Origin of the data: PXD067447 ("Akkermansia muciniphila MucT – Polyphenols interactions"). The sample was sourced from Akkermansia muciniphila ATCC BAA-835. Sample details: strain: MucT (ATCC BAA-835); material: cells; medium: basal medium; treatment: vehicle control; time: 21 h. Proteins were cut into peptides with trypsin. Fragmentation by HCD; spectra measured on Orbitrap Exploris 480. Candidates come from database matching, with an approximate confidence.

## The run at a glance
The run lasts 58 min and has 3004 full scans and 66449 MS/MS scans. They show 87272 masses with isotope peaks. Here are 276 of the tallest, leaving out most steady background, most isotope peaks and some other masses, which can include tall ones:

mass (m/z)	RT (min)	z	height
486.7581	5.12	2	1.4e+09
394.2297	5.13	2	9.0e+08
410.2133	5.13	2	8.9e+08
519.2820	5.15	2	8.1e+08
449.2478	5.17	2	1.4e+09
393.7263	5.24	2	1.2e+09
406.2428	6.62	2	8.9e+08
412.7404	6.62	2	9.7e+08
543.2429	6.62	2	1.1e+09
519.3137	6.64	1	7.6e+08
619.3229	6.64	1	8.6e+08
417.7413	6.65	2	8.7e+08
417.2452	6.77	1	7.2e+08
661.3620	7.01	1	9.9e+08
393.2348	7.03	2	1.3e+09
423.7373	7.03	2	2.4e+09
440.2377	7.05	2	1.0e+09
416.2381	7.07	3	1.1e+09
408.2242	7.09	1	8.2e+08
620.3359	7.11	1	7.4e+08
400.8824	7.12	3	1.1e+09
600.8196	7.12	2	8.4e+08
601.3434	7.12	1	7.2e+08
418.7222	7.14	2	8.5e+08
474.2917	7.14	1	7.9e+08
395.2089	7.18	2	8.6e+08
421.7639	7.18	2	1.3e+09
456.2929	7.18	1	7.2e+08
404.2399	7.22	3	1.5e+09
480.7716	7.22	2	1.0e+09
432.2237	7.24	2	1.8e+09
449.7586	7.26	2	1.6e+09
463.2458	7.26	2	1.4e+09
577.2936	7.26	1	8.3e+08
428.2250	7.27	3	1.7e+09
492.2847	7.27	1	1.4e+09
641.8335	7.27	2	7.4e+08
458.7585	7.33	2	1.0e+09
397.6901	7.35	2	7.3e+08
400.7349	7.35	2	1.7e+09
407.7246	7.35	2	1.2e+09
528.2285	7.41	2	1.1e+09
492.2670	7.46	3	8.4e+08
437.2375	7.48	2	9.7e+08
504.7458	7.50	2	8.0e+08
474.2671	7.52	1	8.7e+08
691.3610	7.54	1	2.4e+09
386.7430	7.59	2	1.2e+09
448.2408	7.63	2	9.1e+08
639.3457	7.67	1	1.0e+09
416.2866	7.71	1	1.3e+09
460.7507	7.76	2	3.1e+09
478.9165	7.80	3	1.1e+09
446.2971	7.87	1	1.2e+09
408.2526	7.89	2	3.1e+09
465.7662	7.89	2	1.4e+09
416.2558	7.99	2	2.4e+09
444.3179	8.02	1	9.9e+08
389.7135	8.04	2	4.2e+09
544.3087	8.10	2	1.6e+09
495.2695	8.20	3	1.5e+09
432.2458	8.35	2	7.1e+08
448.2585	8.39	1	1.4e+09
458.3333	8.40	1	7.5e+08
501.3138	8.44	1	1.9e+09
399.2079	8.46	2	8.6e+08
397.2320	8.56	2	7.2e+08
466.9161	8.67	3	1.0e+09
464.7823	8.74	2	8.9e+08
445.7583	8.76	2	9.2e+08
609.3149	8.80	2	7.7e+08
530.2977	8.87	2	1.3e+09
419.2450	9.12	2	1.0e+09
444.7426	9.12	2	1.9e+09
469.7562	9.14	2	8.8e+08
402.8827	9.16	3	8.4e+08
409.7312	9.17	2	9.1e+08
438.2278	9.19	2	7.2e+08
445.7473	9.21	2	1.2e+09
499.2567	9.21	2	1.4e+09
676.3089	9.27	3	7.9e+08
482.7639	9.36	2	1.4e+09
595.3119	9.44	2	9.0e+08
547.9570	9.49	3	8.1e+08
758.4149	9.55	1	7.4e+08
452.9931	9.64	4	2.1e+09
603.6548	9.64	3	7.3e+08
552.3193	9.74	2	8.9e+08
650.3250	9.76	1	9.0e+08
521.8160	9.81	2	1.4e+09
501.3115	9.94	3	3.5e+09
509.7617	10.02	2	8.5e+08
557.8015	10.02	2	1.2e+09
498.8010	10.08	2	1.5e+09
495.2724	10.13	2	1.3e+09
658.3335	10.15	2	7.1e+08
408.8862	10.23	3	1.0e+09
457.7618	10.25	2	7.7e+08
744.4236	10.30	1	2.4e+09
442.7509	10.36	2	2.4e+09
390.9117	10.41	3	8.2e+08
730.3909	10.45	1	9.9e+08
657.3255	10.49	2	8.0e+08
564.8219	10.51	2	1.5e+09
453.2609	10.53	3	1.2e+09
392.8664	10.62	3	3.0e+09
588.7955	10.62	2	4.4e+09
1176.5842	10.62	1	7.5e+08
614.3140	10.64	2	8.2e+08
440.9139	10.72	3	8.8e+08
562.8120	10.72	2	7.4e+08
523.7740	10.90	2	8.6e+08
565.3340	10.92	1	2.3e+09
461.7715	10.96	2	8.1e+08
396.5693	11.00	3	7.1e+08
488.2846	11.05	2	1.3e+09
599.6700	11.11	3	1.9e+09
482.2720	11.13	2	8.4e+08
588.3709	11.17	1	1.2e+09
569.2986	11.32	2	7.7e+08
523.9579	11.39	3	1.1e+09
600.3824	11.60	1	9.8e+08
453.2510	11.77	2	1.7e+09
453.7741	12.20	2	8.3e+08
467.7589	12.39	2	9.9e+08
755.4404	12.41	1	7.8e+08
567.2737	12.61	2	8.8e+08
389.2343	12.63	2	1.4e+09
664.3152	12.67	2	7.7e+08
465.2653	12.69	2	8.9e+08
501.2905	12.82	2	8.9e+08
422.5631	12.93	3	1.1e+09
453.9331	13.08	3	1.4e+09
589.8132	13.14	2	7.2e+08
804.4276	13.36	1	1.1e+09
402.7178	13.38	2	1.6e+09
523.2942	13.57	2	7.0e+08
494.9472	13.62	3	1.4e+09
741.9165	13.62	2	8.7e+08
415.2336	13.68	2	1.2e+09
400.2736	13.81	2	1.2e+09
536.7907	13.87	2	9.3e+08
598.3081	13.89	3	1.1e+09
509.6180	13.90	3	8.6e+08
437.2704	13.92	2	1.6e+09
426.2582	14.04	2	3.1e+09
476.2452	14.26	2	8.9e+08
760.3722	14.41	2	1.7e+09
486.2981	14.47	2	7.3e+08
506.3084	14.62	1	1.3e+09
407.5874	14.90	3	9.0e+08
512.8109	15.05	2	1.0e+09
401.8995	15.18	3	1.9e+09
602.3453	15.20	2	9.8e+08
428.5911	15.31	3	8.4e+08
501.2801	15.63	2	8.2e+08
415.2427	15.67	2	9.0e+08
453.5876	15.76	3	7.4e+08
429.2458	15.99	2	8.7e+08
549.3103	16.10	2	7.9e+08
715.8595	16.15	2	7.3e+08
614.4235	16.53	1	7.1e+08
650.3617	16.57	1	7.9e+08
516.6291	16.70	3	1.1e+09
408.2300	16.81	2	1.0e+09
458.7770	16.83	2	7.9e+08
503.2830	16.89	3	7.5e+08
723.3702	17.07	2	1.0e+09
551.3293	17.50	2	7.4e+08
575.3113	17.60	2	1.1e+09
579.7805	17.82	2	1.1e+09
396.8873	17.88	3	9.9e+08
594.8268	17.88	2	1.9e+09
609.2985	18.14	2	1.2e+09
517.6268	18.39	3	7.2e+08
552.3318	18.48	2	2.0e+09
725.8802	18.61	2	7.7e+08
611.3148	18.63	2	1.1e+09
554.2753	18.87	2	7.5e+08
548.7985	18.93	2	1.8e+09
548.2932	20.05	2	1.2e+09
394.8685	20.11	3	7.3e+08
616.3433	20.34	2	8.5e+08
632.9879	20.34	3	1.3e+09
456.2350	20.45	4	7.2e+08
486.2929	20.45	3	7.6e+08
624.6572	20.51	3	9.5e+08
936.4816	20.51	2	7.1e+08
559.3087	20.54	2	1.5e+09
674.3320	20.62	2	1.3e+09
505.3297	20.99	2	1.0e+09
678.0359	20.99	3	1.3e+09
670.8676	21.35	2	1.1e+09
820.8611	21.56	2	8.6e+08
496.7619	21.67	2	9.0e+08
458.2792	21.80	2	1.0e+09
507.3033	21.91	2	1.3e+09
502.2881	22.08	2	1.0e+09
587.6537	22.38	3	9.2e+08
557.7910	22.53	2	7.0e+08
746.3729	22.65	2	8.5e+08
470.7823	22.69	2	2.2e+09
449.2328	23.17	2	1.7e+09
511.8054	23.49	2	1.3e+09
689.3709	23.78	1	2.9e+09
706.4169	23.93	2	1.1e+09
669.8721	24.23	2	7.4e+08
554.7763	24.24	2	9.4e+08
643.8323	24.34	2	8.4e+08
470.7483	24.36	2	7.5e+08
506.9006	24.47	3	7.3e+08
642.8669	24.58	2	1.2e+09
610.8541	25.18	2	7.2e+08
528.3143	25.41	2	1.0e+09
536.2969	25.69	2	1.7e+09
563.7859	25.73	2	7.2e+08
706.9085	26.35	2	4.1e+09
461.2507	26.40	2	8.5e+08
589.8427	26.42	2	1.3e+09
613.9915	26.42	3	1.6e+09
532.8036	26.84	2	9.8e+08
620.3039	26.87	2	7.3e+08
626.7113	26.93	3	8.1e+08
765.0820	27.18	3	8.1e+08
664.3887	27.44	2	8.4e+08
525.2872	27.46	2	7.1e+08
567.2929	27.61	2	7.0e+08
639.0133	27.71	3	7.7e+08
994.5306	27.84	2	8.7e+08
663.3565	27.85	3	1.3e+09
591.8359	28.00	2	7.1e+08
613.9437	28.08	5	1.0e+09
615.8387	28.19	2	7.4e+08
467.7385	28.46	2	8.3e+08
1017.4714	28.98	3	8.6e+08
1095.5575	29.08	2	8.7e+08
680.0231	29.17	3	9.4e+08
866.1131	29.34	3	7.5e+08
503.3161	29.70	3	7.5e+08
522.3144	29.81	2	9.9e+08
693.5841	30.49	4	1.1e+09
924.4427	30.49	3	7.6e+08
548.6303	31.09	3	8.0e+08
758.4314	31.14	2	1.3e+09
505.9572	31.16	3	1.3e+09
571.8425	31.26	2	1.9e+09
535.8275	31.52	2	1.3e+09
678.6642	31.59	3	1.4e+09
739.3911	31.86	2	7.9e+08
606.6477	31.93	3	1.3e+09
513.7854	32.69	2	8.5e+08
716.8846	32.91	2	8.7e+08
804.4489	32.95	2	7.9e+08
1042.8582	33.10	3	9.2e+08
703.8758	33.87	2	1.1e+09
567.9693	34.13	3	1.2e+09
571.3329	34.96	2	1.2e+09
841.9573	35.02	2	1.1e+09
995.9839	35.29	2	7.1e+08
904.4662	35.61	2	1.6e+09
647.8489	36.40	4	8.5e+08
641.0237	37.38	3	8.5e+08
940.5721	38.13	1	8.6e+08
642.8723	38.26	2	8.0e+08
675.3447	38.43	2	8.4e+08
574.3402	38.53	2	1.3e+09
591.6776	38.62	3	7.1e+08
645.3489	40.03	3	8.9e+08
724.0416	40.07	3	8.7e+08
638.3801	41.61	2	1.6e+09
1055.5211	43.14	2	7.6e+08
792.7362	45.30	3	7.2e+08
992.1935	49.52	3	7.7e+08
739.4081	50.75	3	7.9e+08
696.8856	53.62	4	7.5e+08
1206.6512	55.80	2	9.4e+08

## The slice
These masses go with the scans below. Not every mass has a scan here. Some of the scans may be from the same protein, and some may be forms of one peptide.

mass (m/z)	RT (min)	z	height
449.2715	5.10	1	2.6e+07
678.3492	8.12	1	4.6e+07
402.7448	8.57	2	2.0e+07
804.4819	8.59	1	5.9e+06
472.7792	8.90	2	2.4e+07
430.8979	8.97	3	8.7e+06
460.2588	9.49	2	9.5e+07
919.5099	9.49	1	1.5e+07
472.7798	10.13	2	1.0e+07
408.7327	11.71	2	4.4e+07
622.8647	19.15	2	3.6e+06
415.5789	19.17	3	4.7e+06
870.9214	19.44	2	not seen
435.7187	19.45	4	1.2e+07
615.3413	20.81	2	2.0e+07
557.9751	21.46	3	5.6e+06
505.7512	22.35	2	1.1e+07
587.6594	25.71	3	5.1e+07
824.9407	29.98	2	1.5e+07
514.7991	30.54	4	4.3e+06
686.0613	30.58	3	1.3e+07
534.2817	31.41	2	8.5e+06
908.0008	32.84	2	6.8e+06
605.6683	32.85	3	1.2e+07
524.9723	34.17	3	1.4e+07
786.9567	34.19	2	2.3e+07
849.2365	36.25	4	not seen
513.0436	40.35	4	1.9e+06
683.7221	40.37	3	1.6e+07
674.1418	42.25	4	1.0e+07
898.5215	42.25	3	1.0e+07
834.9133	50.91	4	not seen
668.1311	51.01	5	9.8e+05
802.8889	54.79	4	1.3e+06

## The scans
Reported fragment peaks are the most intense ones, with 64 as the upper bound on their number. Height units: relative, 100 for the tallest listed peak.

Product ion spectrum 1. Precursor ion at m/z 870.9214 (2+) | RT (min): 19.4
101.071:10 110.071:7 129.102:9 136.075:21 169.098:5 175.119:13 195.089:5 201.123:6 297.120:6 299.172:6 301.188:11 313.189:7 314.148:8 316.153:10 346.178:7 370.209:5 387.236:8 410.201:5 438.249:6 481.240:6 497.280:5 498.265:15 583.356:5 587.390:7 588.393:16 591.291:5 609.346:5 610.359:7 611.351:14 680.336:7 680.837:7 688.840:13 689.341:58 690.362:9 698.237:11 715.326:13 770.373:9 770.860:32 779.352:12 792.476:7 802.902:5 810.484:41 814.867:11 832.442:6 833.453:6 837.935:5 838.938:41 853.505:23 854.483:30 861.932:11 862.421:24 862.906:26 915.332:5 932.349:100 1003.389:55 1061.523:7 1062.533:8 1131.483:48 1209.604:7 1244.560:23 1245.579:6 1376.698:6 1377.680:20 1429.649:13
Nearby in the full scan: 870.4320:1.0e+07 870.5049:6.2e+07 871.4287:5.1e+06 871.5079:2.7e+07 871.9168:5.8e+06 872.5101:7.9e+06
Interpreted peaks: -
Matches: unknown

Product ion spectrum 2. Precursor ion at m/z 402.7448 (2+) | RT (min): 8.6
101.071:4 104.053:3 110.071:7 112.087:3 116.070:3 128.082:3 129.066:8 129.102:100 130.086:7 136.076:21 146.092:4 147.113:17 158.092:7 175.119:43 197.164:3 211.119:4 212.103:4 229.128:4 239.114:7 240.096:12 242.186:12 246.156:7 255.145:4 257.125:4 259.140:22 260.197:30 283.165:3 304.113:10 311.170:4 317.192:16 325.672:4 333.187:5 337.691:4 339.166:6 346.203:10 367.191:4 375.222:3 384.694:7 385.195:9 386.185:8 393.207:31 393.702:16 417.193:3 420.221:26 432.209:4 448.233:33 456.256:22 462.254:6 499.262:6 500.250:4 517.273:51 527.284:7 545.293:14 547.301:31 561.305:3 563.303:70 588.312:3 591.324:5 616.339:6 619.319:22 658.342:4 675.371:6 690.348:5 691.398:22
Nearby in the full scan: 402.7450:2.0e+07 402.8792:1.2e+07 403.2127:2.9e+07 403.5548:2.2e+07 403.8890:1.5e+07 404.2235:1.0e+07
Interpreted peaks:
147.113: y1 +K
260.197: y2 +L
375.222: y3 +D
462.254: y4 +S
563.303: y5 +T
691.398: y6 +K
346.203: y6++
242.186: b2 +LK
545.293: b5 +TSD
129.102: y1-H2O
130.086: y1-NH3
337.691: y6-NH3++
527.284: b5-H2O
304.113: TSD internal
432.209: KTSD internal
Matches: {"LKTSDLK": "almost certain, 99%"}

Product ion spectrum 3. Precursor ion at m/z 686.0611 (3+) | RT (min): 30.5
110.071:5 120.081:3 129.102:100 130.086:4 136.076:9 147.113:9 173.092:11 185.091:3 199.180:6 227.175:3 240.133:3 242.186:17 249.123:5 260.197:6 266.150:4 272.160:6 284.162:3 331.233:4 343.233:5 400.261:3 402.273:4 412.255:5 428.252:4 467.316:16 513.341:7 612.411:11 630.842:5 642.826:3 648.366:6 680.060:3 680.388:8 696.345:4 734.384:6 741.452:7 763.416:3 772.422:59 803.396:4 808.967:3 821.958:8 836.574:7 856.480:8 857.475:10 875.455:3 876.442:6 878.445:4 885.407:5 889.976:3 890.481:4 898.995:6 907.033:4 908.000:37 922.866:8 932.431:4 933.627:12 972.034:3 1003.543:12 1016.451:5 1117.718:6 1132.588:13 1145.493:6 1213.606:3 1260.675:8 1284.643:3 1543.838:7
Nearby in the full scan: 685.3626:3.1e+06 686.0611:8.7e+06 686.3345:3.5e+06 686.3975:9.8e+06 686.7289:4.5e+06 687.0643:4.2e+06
Interpreted peaks:
147.113: y1 +K
260.197: y2 +L
331.233: y3 +A
402.273: y4 +A
612.411: y6 +PL
741.452: y7 +E
856.480: y8 +D
1003.543: y9 +F
1132.588: y10 +E
1260.675: y11 +K
630.842: y11++
680.388: y12++ +V
1543.838: y14 +PS
772.422: y14++
821.958: y15++ +V
857.475: y16++ +A
908.000: y17++ +T
972.034: y18++ +K
648.366: y18+++
242.186: b2 +LK
343.233: b3 +T
513.341: b5 +AV
898.995: b17++
129.102: y1-H2O
130.086: y1-NH3
763.416: y14-H2O++
890.481: b17-NH3++
680.060: precursor-H2O+++
173.092: TA internal
185.091: PS internal
266.150: VPS-H2O internal
272.160: TAV internal
284.162: VPS internal
412.255: PSVK internal
120.081: imm. F
Matches: {"LKTAVPSVKEFDEPLAALK": "almost certain, 99%"}

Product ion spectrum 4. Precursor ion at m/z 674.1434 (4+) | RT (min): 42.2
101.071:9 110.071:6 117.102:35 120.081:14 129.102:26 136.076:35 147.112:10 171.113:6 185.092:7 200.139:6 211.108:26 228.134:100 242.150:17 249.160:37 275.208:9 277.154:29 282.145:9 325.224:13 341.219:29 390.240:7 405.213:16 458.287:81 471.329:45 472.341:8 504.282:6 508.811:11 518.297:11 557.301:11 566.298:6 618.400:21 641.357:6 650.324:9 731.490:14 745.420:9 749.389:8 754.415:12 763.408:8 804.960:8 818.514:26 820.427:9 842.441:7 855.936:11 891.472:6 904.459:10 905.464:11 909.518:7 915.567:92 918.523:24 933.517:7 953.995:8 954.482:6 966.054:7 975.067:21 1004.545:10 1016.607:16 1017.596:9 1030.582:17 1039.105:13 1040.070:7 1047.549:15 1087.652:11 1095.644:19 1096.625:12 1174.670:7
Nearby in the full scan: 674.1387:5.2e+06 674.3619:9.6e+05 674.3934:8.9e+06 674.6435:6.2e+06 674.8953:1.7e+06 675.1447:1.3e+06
Interpreted peaks:
147.112: y1 +K
275.208: y2 +K
471.329: y4 +PV
618.400: y5 +F
818.514: y7 +SL
915.567: y8 +P
458.287: y8++
1016.607: y9 +T
508.811: y9++
1087.652: y10 +A
804.960: y15++
918.523: y18++ +GGL
975.067: y19++ +L
1095.644: y21++ +LQ
228.134: b2 +VQ
341.219: b3 +L
504.282: b4 +Y
745.420: b6 +LQ
754.415: b14++
129.102: y1-H2O
909.518: y18-H2O++
966.054: y19-H2O++
1030.582: y20-NH3++
211.108: b2-NH3
200.139: a2
171.113: LG internal
185.092: PS internal
242.150: QL internal
249.160: LY-CO internal
277.154: LY internal
325.224: PVK internal
390.240: LYL internal
405.213: QLY internal
518.297: QLYL internal
101.071: imm. Q
110.071: imm. H
120.081: imm. F
136.076: imm. Y
Matches: {"VQLYLQLGGLHGLDVATPSLFPVKK": "almost certain, 99%"}

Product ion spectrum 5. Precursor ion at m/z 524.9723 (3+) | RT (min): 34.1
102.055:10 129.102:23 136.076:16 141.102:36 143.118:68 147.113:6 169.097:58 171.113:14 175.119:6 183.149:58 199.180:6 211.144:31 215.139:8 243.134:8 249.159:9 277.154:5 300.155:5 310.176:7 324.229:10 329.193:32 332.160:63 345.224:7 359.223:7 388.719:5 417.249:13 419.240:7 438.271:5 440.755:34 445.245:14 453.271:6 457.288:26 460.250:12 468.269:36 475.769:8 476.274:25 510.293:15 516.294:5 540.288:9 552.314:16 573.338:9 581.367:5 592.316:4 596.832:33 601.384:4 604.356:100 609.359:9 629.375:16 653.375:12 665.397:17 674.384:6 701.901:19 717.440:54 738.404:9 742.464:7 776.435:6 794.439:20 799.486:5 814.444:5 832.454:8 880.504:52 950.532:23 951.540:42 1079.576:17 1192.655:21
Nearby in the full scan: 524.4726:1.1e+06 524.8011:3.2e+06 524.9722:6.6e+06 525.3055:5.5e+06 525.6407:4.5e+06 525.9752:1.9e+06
Interpreted peaks:
147.113: y1 +K
310.176: y2 +Y
438.271: y3 +K
552.314: y4 +N
665.397: y5 +L
794.439: y6 +E
950.532: y8 +GV
475.769: y8++
1079.576: y9 +E
540.288: y9++
1192.655: y10 +L
596.832: y10++
653.375: y11++ +I
701.901: y12++ +P
468.269: y12+++
171.113: b2 +GL
129.102: y1-H2O
776.435: y6-H2O
388.719: y6-H2O++
143.118: a2
300.155: LEG internal
324.229: LPI internal
453.271: PILE internal
510.293: PILEG internal
609.359: PILEGV internal
102.055: imm. E
136.076: imm. Y
Matches: {"GLPILEGVELNKYK": "almost certain, 99%"}

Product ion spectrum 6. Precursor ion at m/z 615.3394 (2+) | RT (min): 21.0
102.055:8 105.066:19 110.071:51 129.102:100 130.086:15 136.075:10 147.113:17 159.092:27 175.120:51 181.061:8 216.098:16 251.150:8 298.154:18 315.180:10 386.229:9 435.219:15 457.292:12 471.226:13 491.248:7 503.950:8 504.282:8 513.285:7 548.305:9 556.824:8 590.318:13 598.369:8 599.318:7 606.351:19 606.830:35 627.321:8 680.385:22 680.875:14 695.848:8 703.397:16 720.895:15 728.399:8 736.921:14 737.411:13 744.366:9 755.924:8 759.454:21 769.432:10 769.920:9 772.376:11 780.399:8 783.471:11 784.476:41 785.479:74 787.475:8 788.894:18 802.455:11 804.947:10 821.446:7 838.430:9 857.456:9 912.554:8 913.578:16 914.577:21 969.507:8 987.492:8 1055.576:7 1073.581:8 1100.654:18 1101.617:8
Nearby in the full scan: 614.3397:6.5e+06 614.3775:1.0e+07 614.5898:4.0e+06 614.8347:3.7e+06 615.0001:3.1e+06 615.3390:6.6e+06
Interpreted peaks:
175.120: y1 +R
759.454: y7
1073.581: y11
471.226: b5
772.376: b8 +MVA
1055.576: b11 +IAV
857.456: y8-NH3
606.830: precursor-NH3++
Matches: {"RAGADMVAIAVR": "about even, 45%", "none of these": "about even, 55%"}

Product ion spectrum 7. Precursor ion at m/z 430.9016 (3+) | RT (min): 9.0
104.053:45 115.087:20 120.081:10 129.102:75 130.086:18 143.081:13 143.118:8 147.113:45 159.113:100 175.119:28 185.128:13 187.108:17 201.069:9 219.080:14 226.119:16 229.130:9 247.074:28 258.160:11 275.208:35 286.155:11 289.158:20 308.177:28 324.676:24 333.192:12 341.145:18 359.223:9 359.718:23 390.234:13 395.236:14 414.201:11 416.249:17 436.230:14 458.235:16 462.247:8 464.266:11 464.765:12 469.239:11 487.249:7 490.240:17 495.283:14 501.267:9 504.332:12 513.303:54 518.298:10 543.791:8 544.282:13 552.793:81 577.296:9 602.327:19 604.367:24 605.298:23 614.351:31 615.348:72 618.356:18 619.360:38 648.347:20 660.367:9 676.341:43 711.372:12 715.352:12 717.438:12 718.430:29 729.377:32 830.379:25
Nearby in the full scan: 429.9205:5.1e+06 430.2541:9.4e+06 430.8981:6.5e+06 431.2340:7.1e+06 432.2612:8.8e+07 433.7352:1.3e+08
Interpreted peaks:
147.113: y1 +K
275.208: y2 +K
390.234: y3 +D
518.298: y4 +Q
615.348: y5 +P
308.177: y5++
495.283: y8++ +RFA
552.793: y9++ +D
602.327: y10++ +V
187.108: b2 +SV
458.235: b4 +DR
605.298: b5 +F
676.341: b6 +A
129.102: y1-H2O
130.086: y1-NH3
501.267: y4-NH3
543.791: y9-H2O++
544.282: y9-NH3++
159.113: a2
648.347: a6
341.145: PQD internal
469.239: PQDK internal
490.240: DRFA internal
120.081: imm. F
Matches: {"SVDRFAPQDKK": "highly likely, 90%"}
Probable co-eluting peptide: MDTPPTAK, 2+, precursor 430.71. Ions: b2 247.074, y4 416.249, y5 513.303, y6 614.351, y7 729.377

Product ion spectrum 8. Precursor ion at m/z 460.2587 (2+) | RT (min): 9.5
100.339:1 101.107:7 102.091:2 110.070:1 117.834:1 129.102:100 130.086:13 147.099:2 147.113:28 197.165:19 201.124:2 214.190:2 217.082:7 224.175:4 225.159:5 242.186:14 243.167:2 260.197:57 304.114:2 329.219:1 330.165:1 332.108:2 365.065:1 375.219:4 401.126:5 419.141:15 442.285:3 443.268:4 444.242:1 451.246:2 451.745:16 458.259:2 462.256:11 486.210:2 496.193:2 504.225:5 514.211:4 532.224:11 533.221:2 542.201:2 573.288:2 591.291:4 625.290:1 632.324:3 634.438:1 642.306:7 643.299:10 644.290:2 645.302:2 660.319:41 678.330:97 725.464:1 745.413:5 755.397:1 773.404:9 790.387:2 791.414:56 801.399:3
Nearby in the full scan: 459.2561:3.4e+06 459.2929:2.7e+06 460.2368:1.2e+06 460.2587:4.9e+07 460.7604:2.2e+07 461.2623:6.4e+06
Interpreted peaks:
147.113: y1 +K
260.197: y2 +L
375.219: y3 +D
462.256: y4 +S
678.330: y6 +SE
791.414: y7 +I
242.186: b2 +KI
329.219: b3 +S
458.259: b4 +E
660.319: b6 +SD
773.404: b7 +L
129.102: y1-H2O
130.086: y1-NH3
243.167: y2-NH3
444.242: y4-H2O
573.288: y5-H2O
224.175: b2-H2O
225.159: b2-NH3
642.306: b6-H2O
643.299: b6-NH3
755.397: b7-H2O
101.107: a1
214.190: a2
632.324: a6
745.413: a7
451.745: precursor-NH3++
201.124: IS internal
217.082: SE internal
304.114: SES internal
330.165: ISE internal
332.108: ESD internal
419.141: SESD internal
Matches: {"KISESDLK": "almost certain, 99%"}

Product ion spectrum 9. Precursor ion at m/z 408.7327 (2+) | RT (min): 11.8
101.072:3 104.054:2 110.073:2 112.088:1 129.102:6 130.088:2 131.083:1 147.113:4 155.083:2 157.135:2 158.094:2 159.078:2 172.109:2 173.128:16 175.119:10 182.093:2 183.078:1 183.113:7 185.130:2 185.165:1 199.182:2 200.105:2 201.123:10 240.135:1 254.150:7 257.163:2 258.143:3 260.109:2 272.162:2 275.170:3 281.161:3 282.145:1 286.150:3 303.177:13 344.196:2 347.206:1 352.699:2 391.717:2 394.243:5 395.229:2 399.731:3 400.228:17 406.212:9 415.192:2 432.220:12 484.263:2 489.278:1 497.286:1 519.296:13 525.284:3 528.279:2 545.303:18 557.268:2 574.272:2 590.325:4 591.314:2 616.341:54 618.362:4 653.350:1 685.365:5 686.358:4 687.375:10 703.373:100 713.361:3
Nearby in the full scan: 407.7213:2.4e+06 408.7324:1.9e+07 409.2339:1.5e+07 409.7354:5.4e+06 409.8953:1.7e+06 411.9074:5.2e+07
Interpreted peaks:
175.119: y1 +R
303.177: y2 +Q
432.220: y3 +E
545.303: y4 +L
616.341: y5 +A
703.373: y6 +S
201.123: b2 +IS
272.162: b3 +A
158.094: y1-NH3
286.150: y2-NH3
415.192: y3-NH3
528.279: y4-NH3
685.365: y6-H2O
183.113: b2-H2O
254.150: b3-H2O
173.128: a2
399.731: precursor-H2O++
131.083: SA-CO internal
157.135: AL-CO internal
159.078: SA internal
185.130: AL internal
101.072: imm. Q
112.088: imm. R-NH3
Matches: {"ISALEQR": "almost certain, 99%"}

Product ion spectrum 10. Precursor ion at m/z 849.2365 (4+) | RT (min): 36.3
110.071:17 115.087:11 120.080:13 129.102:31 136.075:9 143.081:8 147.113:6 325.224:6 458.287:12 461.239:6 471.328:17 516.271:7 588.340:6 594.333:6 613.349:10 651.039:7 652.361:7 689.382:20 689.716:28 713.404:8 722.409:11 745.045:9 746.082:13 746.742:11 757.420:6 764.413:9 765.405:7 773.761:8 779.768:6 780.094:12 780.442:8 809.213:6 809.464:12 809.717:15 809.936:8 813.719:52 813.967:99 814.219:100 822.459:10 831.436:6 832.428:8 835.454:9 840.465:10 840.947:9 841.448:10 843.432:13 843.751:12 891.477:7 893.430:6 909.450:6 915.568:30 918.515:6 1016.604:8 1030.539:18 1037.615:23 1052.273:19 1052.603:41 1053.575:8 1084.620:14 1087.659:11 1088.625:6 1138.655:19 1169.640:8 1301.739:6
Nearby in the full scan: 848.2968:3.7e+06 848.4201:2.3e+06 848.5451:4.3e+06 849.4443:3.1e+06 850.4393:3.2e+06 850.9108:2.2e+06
Relative to scan 4, this peptide measures about 700.37 Da heavier. The peaks in common include that scan's y1, y4, y8, y8++, y9, y10 and y18++.
Interpreted peaks:
147.113: y1 +K
471.328: y4 +PVK
915.568: y8
458.287: y8++
1016.604: y9 +T
1087.659: y10 +A
1301.739: y12 +DV
918.515: y18++
1052.273: y29+++
1084.620: y30+++ +P
813.719: y30++++
143.081: b2 +AA
129.102: y1-H2O
115.087: a2
110.071: imm. H
120.080: imm. F
136.075: imm. Y
813.967: y30++++ iso1
814.219: y30++++ iso2
1052.603: y29+++ iso1
Matches: {"AAPPAHRVQLYLQLGGLHGLDVATPSLFPVKK": "highly likely, 90%"}

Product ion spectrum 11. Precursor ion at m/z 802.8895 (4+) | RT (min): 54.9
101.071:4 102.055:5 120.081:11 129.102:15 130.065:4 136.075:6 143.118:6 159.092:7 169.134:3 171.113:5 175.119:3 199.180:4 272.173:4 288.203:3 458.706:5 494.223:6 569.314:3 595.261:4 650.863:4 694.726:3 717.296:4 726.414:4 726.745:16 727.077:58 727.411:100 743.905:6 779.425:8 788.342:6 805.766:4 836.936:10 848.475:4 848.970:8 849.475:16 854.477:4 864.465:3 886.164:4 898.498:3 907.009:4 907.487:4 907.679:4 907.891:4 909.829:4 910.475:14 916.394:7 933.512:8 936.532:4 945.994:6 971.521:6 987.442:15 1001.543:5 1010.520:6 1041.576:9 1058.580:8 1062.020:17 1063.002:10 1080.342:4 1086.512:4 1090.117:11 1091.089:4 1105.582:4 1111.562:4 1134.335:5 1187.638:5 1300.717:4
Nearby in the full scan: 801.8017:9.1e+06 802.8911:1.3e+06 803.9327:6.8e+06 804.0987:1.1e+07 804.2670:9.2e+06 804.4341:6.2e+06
Interpreted peaks:
175.119: y1 +R
1058.580: y9
1187.638: y10 +E
1300.717: y11 +L
650.863: y11++
743.905: y12++ +W
779.425: y13++ +A
836.936: y14++ +D
910.475: y15++ +F
945.994: y16++ +A
1010.520: y17++ +E
1062.020: y18++ +C
1111.562: y19++ +V
717.296: b6
788.342: b7 +A
916.394: b8 +Q
458.706: b8++
987.442: b9 +A
494.223: b9++
1086.512: b10 +V
595.261: b11++ +C
1041.576: y9-NH3
101.071: imm. Q
102.055: imm. E
120.081: imm. F
159.092: imm. W
Matches: {"KTNDEEAQAVCEAFDAWLENTKEIVQAR": "almost certain, 99%"}

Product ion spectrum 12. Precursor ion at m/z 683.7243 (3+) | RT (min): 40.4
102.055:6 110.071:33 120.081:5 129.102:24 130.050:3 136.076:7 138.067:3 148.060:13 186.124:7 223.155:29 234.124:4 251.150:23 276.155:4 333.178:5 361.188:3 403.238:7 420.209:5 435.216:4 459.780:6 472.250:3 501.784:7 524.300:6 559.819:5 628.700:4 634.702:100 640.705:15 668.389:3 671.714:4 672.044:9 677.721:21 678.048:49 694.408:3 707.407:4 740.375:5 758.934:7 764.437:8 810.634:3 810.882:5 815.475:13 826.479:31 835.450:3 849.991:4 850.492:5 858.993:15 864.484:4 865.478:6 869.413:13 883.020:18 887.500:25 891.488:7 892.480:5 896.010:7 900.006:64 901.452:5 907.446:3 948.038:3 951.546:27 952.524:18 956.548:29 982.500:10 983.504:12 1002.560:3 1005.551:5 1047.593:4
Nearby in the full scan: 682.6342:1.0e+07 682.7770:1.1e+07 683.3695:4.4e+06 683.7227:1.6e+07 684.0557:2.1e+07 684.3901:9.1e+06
Interpreted peaks:
148.060: y1 +E
276.155: y2 +K
333.178: y3 +G
420.209: y4 +S
1002.560: y9
501.784: y9++
864.484: y15++
900.006: y16++ +A
956.548: y17++ +I
251.150: b2 +HI
403.238: b7++
459.780: b8++ +L
1047.593: b9 +E
524.300: b9++
559.819: b10++ +A
694.408: b12++ +LR
758.934: b13++ +E
815.475: b14++ +I
858.993: b15++ +S
887.500: b16++ +G
951.546: b17++ +K
130.050: y1-H2O
891.488: y16-NH3++
948.038: y17-NH3++
849.991: b15-H2O++
223.155: a2
677.721: precursor-H2O+++
678.048: precursor-NH3+++
186.124: GK internal
102.055: imm. E
110.071: imm. H
850.492: b15-H2O++ iso1
Matches: {"HIAVREVLEALREISGKE": "highly likely, 90%"}
Probable co-eluting peptide: GLHEFGVELISTGGTAAFLK, 3+, precursor 683.04. Ions: y7 707.407, b7 740.375, y9 865.478, b8 869.413, b9 982.500

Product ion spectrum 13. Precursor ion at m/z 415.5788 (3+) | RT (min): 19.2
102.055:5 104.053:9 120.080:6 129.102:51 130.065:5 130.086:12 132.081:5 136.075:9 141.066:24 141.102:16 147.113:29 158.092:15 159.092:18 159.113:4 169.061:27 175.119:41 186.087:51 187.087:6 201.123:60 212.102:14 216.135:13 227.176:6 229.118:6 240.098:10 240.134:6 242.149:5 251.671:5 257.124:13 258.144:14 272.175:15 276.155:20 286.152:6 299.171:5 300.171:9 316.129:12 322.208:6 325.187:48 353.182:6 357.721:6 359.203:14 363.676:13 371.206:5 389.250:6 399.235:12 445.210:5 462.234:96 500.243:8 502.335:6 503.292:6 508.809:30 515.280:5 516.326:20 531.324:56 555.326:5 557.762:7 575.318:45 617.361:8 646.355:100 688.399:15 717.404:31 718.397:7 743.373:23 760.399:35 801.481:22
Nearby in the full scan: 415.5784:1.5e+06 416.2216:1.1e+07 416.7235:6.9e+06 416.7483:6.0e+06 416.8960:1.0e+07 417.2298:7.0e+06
Interpreted peaks:
147.113: y1 +K
389.250: y3 +NK
502.335: y4 +L
251.671: y4++
617.361: y5 +D
688.399: y6 +A
801.481: y7 +L
508.809: y9++ +SK
229.118: b2 +DL
129.102: y1-H2O
130.086: y1-NH3
201.123: a2
Matches: {"DLSKLADLNKK": "almost certain, 99%"}
Probable co-eluting peptide: ANALWEK, 2+, precursor 416.22. Ions: b2 186.087, b3 257.124, y2 276.155, y3 462.234, y4 575.318, y5 646.355, y6 760.399

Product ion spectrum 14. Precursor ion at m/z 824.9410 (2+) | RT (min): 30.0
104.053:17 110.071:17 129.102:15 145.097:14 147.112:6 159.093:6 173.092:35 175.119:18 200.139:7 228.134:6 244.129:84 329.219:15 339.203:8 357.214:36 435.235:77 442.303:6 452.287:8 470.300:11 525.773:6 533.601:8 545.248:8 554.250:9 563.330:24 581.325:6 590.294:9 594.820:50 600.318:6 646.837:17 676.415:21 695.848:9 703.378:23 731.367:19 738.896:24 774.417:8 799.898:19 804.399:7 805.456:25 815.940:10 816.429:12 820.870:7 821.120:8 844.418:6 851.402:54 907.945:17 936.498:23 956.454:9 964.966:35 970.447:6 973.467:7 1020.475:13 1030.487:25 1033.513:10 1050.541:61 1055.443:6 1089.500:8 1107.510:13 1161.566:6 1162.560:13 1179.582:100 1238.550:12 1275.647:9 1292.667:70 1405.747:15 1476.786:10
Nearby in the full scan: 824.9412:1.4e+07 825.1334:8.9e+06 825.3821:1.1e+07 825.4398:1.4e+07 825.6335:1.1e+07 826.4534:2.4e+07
Interpreted peaks:
175.119: y1 +R
435.235: y3 +PY
563.330: y4 +K
676.415: y5 +L
805.456: y6 +E
936.498: y7 +M
1050.541: y8 +N
525.773: y8++
1179.582: y9 +E
590.294: y9++
1292.667: y10 +L
646.837: y10++
1405.747: y11 +L
703.378: y11++
1476.786: y12 +A
738.896: y12++
774.417: y13++ +A
173.092: b2 +TA
244.129: b3 +A
357.214: b4 +L
470.300: b5 +L
844.418: b8 +ENM
973.467: b9 +E
1033.513: y8-NH3
1161.566: y9-H2O
1162.560: y9-NH3
1275.647: y10-NH3
339.203: b4-H2O
452.287: b5-H2O
581.325: b6-H2O
145.097: a2
329.219: a4
442.303: a5
815.940: precursor-H2O++
816.429: precursor-NH3++
104.053: imm. M
Matches: {"TAALLENMELKPYR": "almost certain, 99%"}
Probable co-eluting peptide: GTIRGDFGTDSMMNICHASDSRESAAVELAR, 4+, precursor 825.13. Ions: b8 804.399, b10 1020.475, b11 1107.510, b12 1238.550

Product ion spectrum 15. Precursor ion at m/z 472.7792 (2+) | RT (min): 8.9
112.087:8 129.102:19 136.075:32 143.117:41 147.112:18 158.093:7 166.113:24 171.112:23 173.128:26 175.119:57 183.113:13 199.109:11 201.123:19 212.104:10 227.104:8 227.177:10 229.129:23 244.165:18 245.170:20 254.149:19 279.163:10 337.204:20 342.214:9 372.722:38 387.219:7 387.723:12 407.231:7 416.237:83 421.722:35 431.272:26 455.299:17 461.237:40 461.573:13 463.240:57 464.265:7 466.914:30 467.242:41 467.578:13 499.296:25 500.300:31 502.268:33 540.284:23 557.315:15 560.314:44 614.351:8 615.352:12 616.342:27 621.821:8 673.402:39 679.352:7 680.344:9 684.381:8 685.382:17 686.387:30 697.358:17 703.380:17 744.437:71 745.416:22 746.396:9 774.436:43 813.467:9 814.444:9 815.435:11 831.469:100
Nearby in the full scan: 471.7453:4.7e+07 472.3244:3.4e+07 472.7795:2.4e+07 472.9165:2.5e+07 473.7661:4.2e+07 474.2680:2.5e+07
Compared with scan 9, the neutral mass is about 128.09 Da heavier. Shared peaks include scan 9's b2. Shifted by that mass: that scan's y2 to 431.272 (y3 here), y3 to 560.314 (y4 here), y4 to 673.402 (y5 here), y5 to 744.437 (y6 here), y6 to 831.469 (y7 here).
Interpreted peaks:
147.112: y1 +K
431.272: y3 +QR
560.314: y4 +E
673.402: y5 +L
337.204: y5++
744.437: y6 +A
372.722: y6++
831.469: y7 +S
416.237: y7++
201.123: b2 +IS
129.102: y1-H2O
814.444: y7-NH3
407.231: y7-H2O++
183.113: b2-H2O
254.149: b3-H2O
173.128: a2
244.165: a3
464.265: precursor-NH3++
112.087: imm. R-NH3
Matches: {"ISALEQRK": "almost certain, 99%"}

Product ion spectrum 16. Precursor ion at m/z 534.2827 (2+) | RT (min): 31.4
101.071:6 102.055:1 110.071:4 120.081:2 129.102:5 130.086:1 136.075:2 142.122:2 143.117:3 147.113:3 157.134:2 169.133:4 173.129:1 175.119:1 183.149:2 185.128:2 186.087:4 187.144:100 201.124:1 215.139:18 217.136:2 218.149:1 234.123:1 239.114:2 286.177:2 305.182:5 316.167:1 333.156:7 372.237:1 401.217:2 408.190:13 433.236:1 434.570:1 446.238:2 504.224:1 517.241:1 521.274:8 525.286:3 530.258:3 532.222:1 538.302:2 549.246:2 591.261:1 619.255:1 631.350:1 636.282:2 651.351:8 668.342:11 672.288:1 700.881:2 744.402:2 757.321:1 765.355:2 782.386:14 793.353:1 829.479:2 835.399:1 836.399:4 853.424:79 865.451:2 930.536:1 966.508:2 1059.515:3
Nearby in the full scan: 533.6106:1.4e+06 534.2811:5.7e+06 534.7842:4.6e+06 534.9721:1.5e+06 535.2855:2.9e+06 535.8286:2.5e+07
Interpreted peaks:
147.113: y1 +K
218.149: y2 +A
305.182: y3 +S
408.190: y4 +C
521.274: y5 +L
668.342: y6 +F
782.386: y7 +N
853.424: y8 +A
966.508: y9 +I
215.139: b2 +TI
286.177: b3 +A
129.102: y1-H2O
130.086: y1-NH3
201.124: y2-NH3
765.355: y7-NH3
836.399: y8-NH3
530.258: b5-NH3
187.144: a2
157.134: IA-CO internal
185.128: IA internal
186.087: AN internal
333.156: ANF internal
446.238: IANF internal
120.081: imm. F
Matches: {"TIANFLCSAK": "almost certain, 99%"}

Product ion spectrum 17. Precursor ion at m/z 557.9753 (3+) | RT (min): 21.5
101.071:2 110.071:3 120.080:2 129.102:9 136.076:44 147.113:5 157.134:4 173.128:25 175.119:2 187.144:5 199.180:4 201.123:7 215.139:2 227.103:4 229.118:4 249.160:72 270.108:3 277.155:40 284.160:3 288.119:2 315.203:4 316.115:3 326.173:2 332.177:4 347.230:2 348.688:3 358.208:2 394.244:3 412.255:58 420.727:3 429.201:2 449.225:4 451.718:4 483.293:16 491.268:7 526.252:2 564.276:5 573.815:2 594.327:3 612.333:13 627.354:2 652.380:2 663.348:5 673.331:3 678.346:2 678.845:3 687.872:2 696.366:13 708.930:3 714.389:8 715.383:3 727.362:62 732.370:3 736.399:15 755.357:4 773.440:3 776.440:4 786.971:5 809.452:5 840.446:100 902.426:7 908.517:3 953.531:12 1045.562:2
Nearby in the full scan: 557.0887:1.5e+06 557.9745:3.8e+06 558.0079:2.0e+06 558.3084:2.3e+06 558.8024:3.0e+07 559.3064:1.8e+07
Interpreted peaks:
147.113: y1 +K
347.230: y3 +SL
696.366: y6 +PHD
348.688: y6++
809.452: y7 +L
908.517: y8 +V
573.815: y10++ +TH
687.872: y12++ +EV
736.399: y13++ +P
491.268: y13+++
201.123: b2 +TV
663.348: b12++
129.102: y1-H2O
173.128: a2
110.071: imm. H
Matches: {"TVPEVTHVLPHDSLK": "highly likely, 90%"}
Probable co-eluting peptide: YLIDEAPPAK, 2+, precursor 558.80. Ions: b2 277.155, y3 315.203, y4 412.255, y5 483.293, y6 612.333, y7 727.362, y8 840.446, y9 953.531

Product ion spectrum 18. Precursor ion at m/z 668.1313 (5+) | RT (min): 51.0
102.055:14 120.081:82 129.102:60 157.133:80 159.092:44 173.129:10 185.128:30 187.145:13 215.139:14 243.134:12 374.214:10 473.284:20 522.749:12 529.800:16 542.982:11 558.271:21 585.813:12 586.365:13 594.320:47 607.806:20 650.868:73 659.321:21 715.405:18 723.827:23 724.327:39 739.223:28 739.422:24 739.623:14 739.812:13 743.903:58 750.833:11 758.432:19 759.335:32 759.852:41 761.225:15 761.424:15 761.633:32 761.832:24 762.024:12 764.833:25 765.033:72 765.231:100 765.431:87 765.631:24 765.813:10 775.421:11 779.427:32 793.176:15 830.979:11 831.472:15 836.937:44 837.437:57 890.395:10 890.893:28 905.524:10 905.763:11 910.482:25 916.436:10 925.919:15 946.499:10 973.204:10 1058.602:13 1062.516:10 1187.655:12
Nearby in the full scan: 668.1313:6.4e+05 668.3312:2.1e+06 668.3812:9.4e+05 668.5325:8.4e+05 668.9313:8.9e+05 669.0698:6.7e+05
Relative to scan 11, the neutral mass is about 128.09 Da heavier. Recurring here: that scan's y9, y10, y11++, y12++, y13++, y14++ and y15++. Shifted by that mass, divided by the ion's charge: that scan's b7 to 916.436 (b8 here), b8++ to 522.749 (b9++ here), b9++ to 558.271 (b10++ here), b11++ to 659.321 (b12++ here).
Interpreted peaks:
374.214: y3 +QAR
473.284: y4 +V
586.365: y5 +I
715.405: y6 +E
1058.602: y9 +NTK
529.800: y9++
1187.655: y10 +E
594.320: y10++
650.868: y11++ +L
743.903: y12++ +W
779.427: y13++ +A
836.937: y14++ +D
910.482: y15++ +F
765.033: y20+++
129.102: b2++ +KK
916.436: b8
522.749: b9++ +Q
558.271: b10++ +A
607.806: b11++ +V
659.321: b12++ +C
723.827: b13++ +E
759.335: b14++ +A
890.395: b16++ +FD
925.919: b17++ +A
585.813: y10-NH3++
750.833: b14-NH3++
215.139: LE-CO internal
243.134: LE internal
102.055: imm. E
120.081: imm. F
159.092: imm. W
724.327: b13++ iso1
837.437: y14++ iso1
Matches: {"KKTNDEEAQAVCEAFDAWLENTKEIVQAR": "almost certain, 99%"}

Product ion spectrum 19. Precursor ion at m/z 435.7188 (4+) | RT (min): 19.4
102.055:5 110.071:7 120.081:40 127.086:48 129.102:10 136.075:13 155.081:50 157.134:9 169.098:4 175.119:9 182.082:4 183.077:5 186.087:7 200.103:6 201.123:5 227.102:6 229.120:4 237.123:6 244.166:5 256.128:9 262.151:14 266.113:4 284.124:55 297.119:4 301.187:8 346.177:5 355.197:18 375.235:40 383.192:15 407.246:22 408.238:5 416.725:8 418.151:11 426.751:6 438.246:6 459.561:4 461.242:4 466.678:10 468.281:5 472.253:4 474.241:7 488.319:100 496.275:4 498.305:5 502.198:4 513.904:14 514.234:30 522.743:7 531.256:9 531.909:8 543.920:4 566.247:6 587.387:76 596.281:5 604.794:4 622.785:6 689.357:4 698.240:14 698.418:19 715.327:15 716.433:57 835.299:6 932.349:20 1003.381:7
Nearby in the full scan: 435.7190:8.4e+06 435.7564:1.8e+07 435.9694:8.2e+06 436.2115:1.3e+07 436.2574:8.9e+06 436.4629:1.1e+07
Interpreted peaks:
244.166: y2 +PK
301.187: y3 +G
438.246: y4 +H
416.725: y8++
474.241: y9++ +D
531.256: y10++ +N
604.794: y11++ +F
459.561: y13+++ +PA
201.123: b2 +VT
461.242: b4 +YP
129.102: y1-H2O
522.743: y10-NH3++
596.281: y11-NH3++
346.177: b3-H2O
110.071: imm. H
120.081: imm. F
136.075: imm. Y
Matches: {"VTYPAFNDGSHIHGPK": "highly likely, 90%"}
Probable co-eluting peptide: GPEVILSR, 2+, precursor 435.76. Ions: b2 155.081, y1 175.119, y2 262.151, b3 284.124, y3 375.235, b4 383.192, y4 488.319, b5 496.275, y5 587.387, y6 716.433

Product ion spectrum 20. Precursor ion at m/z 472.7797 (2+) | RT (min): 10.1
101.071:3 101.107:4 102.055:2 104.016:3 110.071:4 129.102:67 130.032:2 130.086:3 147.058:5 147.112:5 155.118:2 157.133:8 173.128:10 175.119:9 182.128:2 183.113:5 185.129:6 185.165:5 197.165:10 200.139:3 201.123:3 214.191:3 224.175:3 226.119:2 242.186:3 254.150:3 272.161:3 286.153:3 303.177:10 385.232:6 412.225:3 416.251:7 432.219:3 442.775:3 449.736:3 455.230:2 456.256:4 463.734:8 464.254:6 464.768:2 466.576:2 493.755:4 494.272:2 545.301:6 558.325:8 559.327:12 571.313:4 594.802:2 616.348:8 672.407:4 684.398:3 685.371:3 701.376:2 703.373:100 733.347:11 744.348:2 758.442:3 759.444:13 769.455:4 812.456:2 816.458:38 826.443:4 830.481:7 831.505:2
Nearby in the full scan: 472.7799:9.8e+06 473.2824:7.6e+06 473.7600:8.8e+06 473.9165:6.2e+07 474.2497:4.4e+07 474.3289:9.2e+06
Relative to scan 9, this peptide measures about 128.09 Da heavier. Recurring here: scan 9's y1, y2, y3, y4, y5 and y6.
Interpreted peaks:
175.119: y1 +R
303.177: y2 +Q
432.219: y3 +E
545.301: y4 +L
616.348: y5 +A
703.373: y6 +S
816.458: y7 +I
242.186: b2 +KI
286.153: y2-NH3
685.371: y6-H2O
224.175: b2-H2O
101.107: a1
214.191: a2
254.150: ISA-H2O internal
272.161: ISA internal
101.071: imm. Q
102.055: imm. E
Matches: {"KISALEQR": "almost certain, 99%"}

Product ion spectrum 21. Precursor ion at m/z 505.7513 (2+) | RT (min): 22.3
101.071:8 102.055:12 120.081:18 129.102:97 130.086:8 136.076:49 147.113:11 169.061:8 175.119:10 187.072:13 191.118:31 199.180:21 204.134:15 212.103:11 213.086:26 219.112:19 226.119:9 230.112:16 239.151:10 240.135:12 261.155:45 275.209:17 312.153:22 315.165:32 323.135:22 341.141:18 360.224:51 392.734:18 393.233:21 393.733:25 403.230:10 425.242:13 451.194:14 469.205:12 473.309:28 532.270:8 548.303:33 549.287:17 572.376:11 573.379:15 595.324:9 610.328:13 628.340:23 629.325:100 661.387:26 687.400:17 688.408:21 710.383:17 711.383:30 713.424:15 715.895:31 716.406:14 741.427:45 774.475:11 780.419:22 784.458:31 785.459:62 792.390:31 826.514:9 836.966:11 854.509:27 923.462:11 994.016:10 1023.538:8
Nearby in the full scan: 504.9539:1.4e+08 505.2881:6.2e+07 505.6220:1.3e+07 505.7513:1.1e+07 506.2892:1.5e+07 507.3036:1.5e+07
Interpreted peaks:
175.119: y1 +R
403.230: y3 +VE
532.270: y4 +E
629.325: y5 +P
315.165: y5++
792.390: y6 +Y
219.112: b2 +AF
191.118: a2
102.055: imm. E
120.081: imm. F
136.076: imm. Y
Matches: {"AFYPEVER": "almost certain, 99%"}
Probable co-eluting peptide: EGATQKIPDVIVGGK, 3+, precursor 504.62. Ions: y1 147.113, b2 187.072, y2 204.134, y3 261.155, y4 360.224, y5 473.309, y6 572.376, y7 687.400, y8 784.458

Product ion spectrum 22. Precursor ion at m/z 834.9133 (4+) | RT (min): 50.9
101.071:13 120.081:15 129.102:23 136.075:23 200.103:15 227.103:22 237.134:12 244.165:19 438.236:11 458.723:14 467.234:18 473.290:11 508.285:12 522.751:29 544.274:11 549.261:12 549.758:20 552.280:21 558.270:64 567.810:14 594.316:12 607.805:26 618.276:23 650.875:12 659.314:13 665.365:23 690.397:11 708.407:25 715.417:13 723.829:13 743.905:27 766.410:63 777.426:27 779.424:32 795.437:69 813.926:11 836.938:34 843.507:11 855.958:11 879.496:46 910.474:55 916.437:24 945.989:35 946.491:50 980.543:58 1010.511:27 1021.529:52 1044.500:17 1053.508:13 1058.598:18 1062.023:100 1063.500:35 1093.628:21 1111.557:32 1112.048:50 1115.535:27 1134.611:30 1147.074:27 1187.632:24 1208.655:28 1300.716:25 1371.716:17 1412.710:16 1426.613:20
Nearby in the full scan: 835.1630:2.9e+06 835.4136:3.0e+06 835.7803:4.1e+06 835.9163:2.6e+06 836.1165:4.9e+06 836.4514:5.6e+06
Same neutral mass as scan 18, at another charge and at about the same time. Shared peaks include that scan's y9, y10, y10++, y11++, y12++, y13++, y14++ and y15++.
Interpreted peaks:
473.290: y4
715.417: y6 +EI
843.507: y7 +K
1058.598: y9 +NT
1187.632: y10 +E
594.316: y10++
1300.716: y11 +L
650.875: y11++
743.905: y12++ +W
779.424: y13++ +A
836.938: y14++ +D
910.474: y15++ +F
945.989: y16++ +A
1010.511: y17++ +E
1062.023: y18++ +C
1111.557: y19++ +V
1147.074: y20++ +A
129.102: b2++ +KK
916.437: b8
458.723: b8++
1044.500: b9 +Q
522.751: b9++
1115.535: b10 +A
558.270: b10++
607.805: b11++ +V
659.314: b12++ +C
723.829: b13++ +E
1053.508: y18-NH3++
549.261: b10-H2O++
549.758: b10-NH3++
200.103: AQ internal
101.071: imm. Q
120.081: imm. F
946.491: y16++ iso1
Matches: {"KKTNDEEAQAVCEAFDAWLENTKEIVQAR": "almost certain, 99%"}
Probable co-eluting peptide: HVSIASLSPELYDLTITINGFSK, 3+, precursor 835.78. Ions: b2 237.134, y4 438.236, b5 508.285, y5 552.280, y6 665.365, b7 708.407, y7 766.410, b8 795.437, y8 879.496, y9 980.543, b10 1021.529, y10 1093.628, b11 1134.611, y11 1208.655, y12 1371.716, b13 1412.710

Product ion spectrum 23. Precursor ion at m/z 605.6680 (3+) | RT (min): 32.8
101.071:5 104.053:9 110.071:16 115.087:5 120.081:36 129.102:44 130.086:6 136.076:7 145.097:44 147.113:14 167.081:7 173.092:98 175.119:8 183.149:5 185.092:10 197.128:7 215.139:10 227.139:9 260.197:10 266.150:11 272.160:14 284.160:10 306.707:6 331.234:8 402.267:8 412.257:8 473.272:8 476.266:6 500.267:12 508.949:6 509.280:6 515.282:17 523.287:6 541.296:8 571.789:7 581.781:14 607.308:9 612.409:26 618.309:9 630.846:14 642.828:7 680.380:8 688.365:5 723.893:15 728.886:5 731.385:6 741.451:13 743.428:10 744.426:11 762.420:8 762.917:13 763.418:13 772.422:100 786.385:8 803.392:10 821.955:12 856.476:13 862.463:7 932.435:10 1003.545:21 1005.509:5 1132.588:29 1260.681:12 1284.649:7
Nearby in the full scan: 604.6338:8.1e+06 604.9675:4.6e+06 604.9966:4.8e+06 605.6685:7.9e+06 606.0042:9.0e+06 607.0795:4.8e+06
Compared with scan 3, this peptide measures about 241.18 Da lighter. The peaks in common include that scan's y8, y9, y10, y11, y11++, y12++, y14++ and y15++. Shifted by that mass: scan 3's b5 to 272.160 (b3 here).
Interpreted peaks:
147.113: y1 +K
260.197: y2 +L
331.234: y3 +A
402.267: y4 +A
612.409: y6 +PL
306.707: y6++
741.451: y7 +E
856.476: y8 +D
1003.545: y9 +F
1132.588: y10 +E
1260.681: y11 +K
630.846: y11++
680.380: y12++ +V
723.893: y13++ +S
772.422: y14++ +P
515.282: y14+++
821.955: y15++ +V
173.092: b2 +TA
272.160: b3 +V
129.102: y1-H2O
130.086: y1-NH3
763.418: y14-H2O++
145.097: a2
167.081: PS-H2O internal
185.092: PS internal
197.128: VP internal
266.150: VPS-H2O internal
284.160: VPS internal
412.257: PSVK internal
541.296: PSVKE internal
688.365: PSVKEF internal
120.081: imm. F
Matches: {"TAVPSVKEFDEPLAALK": "almost certain, 99%"}

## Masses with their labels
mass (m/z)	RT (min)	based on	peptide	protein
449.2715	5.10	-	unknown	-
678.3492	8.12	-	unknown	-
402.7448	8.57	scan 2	LKTSDLK	Redoxin domain protein (B2UPV2)
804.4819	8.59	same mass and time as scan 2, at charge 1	LKTSDLK	Redoxin domain protein (B2UPV2)
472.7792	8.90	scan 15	ISALEQRK	Redoxin domain protein (B2UPV2)
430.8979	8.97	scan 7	SVDRFAPQDKK	Lipid A biosynthesis acyltransferase (B2ULH5)
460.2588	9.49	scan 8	KISESDLK	Redoxin domain protein (B2UPV2)
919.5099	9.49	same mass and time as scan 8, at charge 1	KISESDLK	Redoxin domain protein (B2UPV2)
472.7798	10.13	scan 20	KISALEQR	Redoxin domain protein (B2UPV2)
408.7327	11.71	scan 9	ISALEQR	Redoxin domain protein (B2UPV2)
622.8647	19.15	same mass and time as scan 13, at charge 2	DLSKLADLNKK	Redoxin domain protein (B2UPV2)
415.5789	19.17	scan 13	DLSKLADLNKK	Redoxin domain protein (B2UPV2)
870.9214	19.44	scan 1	unknown	-
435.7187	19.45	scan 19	VTYPAFNDGSHIHGPK	Redoxin domain protein (B2UPV2)
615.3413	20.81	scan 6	RAGADMVAIAVR (only a guess)	Lipid A biosynthesis acyltransferase (B2ULH5), if the peptide is right
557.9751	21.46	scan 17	TVPEVTHVLPHDSLK	Lipid A biosynthesis acyltransferase (B2ULH5)
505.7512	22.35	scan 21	AFYPEVER	Lipid A biosynthesis acyltransferase (B2ULH5)
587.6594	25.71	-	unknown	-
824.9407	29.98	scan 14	TAALLENMELKPYR	Lipid A biosynthesis acyltransferase (B2ULH5)
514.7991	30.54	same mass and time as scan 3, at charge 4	LKTAVPSVKEFDEPLAALK	Redoxin domain protein (B2UPV2)
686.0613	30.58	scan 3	LKTAVPSVKEFDEPLAALK	Redoxin domain protein (B2UPV2)
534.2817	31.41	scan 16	TIANFLCSAK	Lipid A biosynthesis acyltransferase (B2ULH5)
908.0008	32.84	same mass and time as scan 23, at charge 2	TAVPSVKEFDEPLAALK	Redoxin domain protein (B2UPV2)
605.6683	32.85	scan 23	TAVPSVKEFDEPLAALK	Redoxin domain protein (B2UPV2)
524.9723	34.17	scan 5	GLPILEGVELNKYK	Redoxin domain protein (B2UPV2)
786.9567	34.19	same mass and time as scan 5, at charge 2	GLPILEGVELNKYK	Redoxin domain protein (B2UPV2)
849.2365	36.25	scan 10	AAPPAHRVQLYLQLGGLHGLDVATPSLFPVKK	Lipid A biosynthesis acyltransferase (B2ULH5)
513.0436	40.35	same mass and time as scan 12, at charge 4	HIAVREVLEALREISGKE	Lipid A biosynthesis acyltransferase (B2ULH5)
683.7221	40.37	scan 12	HIAVREVLEALREISGKE	Lipid A biosynthesis acyltransferase (B2ULH5)
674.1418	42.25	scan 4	VQLYLQLGGLHGLDVATPSLFPVKK	Lipid A biosynthesis acyltransferase (B2ULH5)
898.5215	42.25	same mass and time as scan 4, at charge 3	VQLYLQLGGLHGLDVATPSLFPVKK	Lipid A biosynthesis acyltransferase (B2ULH5)
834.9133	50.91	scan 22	KKTNDEEAQAVCEAFDAWLENTKEIVQAR	Redoxin domain protein (B2UPV2)
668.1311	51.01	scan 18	KKTNDEEAQAVCEAFDAWLENTKEIVQAR	Redoxin domain protein (B2UPV2)
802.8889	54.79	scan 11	KTNDEEAQAVCEAFDAWLENTKEIVQAR	Redoxin domain protein (B2UPV2)

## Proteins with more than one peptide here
- Scans 2, 3, 5, 8, 9, 11, 13, 15, 18, 19, 20, 22 and 23: 12 peptides of Redoxin domain protein (Amuc_2173, B2UPV2). These scans cover residues 33-55, 167-180, 202-230, 245-263, 267-285 and 290-297 of its 336 residues.
- Scans 4, 7, 10, 12, 14, 16, 17 and 21: 8 peptides of Lipid A biosynthesis acyltransferase (Amuc_1541, B2ULH5). These scans cover residues 69-78, 127-134, 281-305, 350-364, 428-459 and 602-619 of its 619 residues. Scan 6 may belong here too.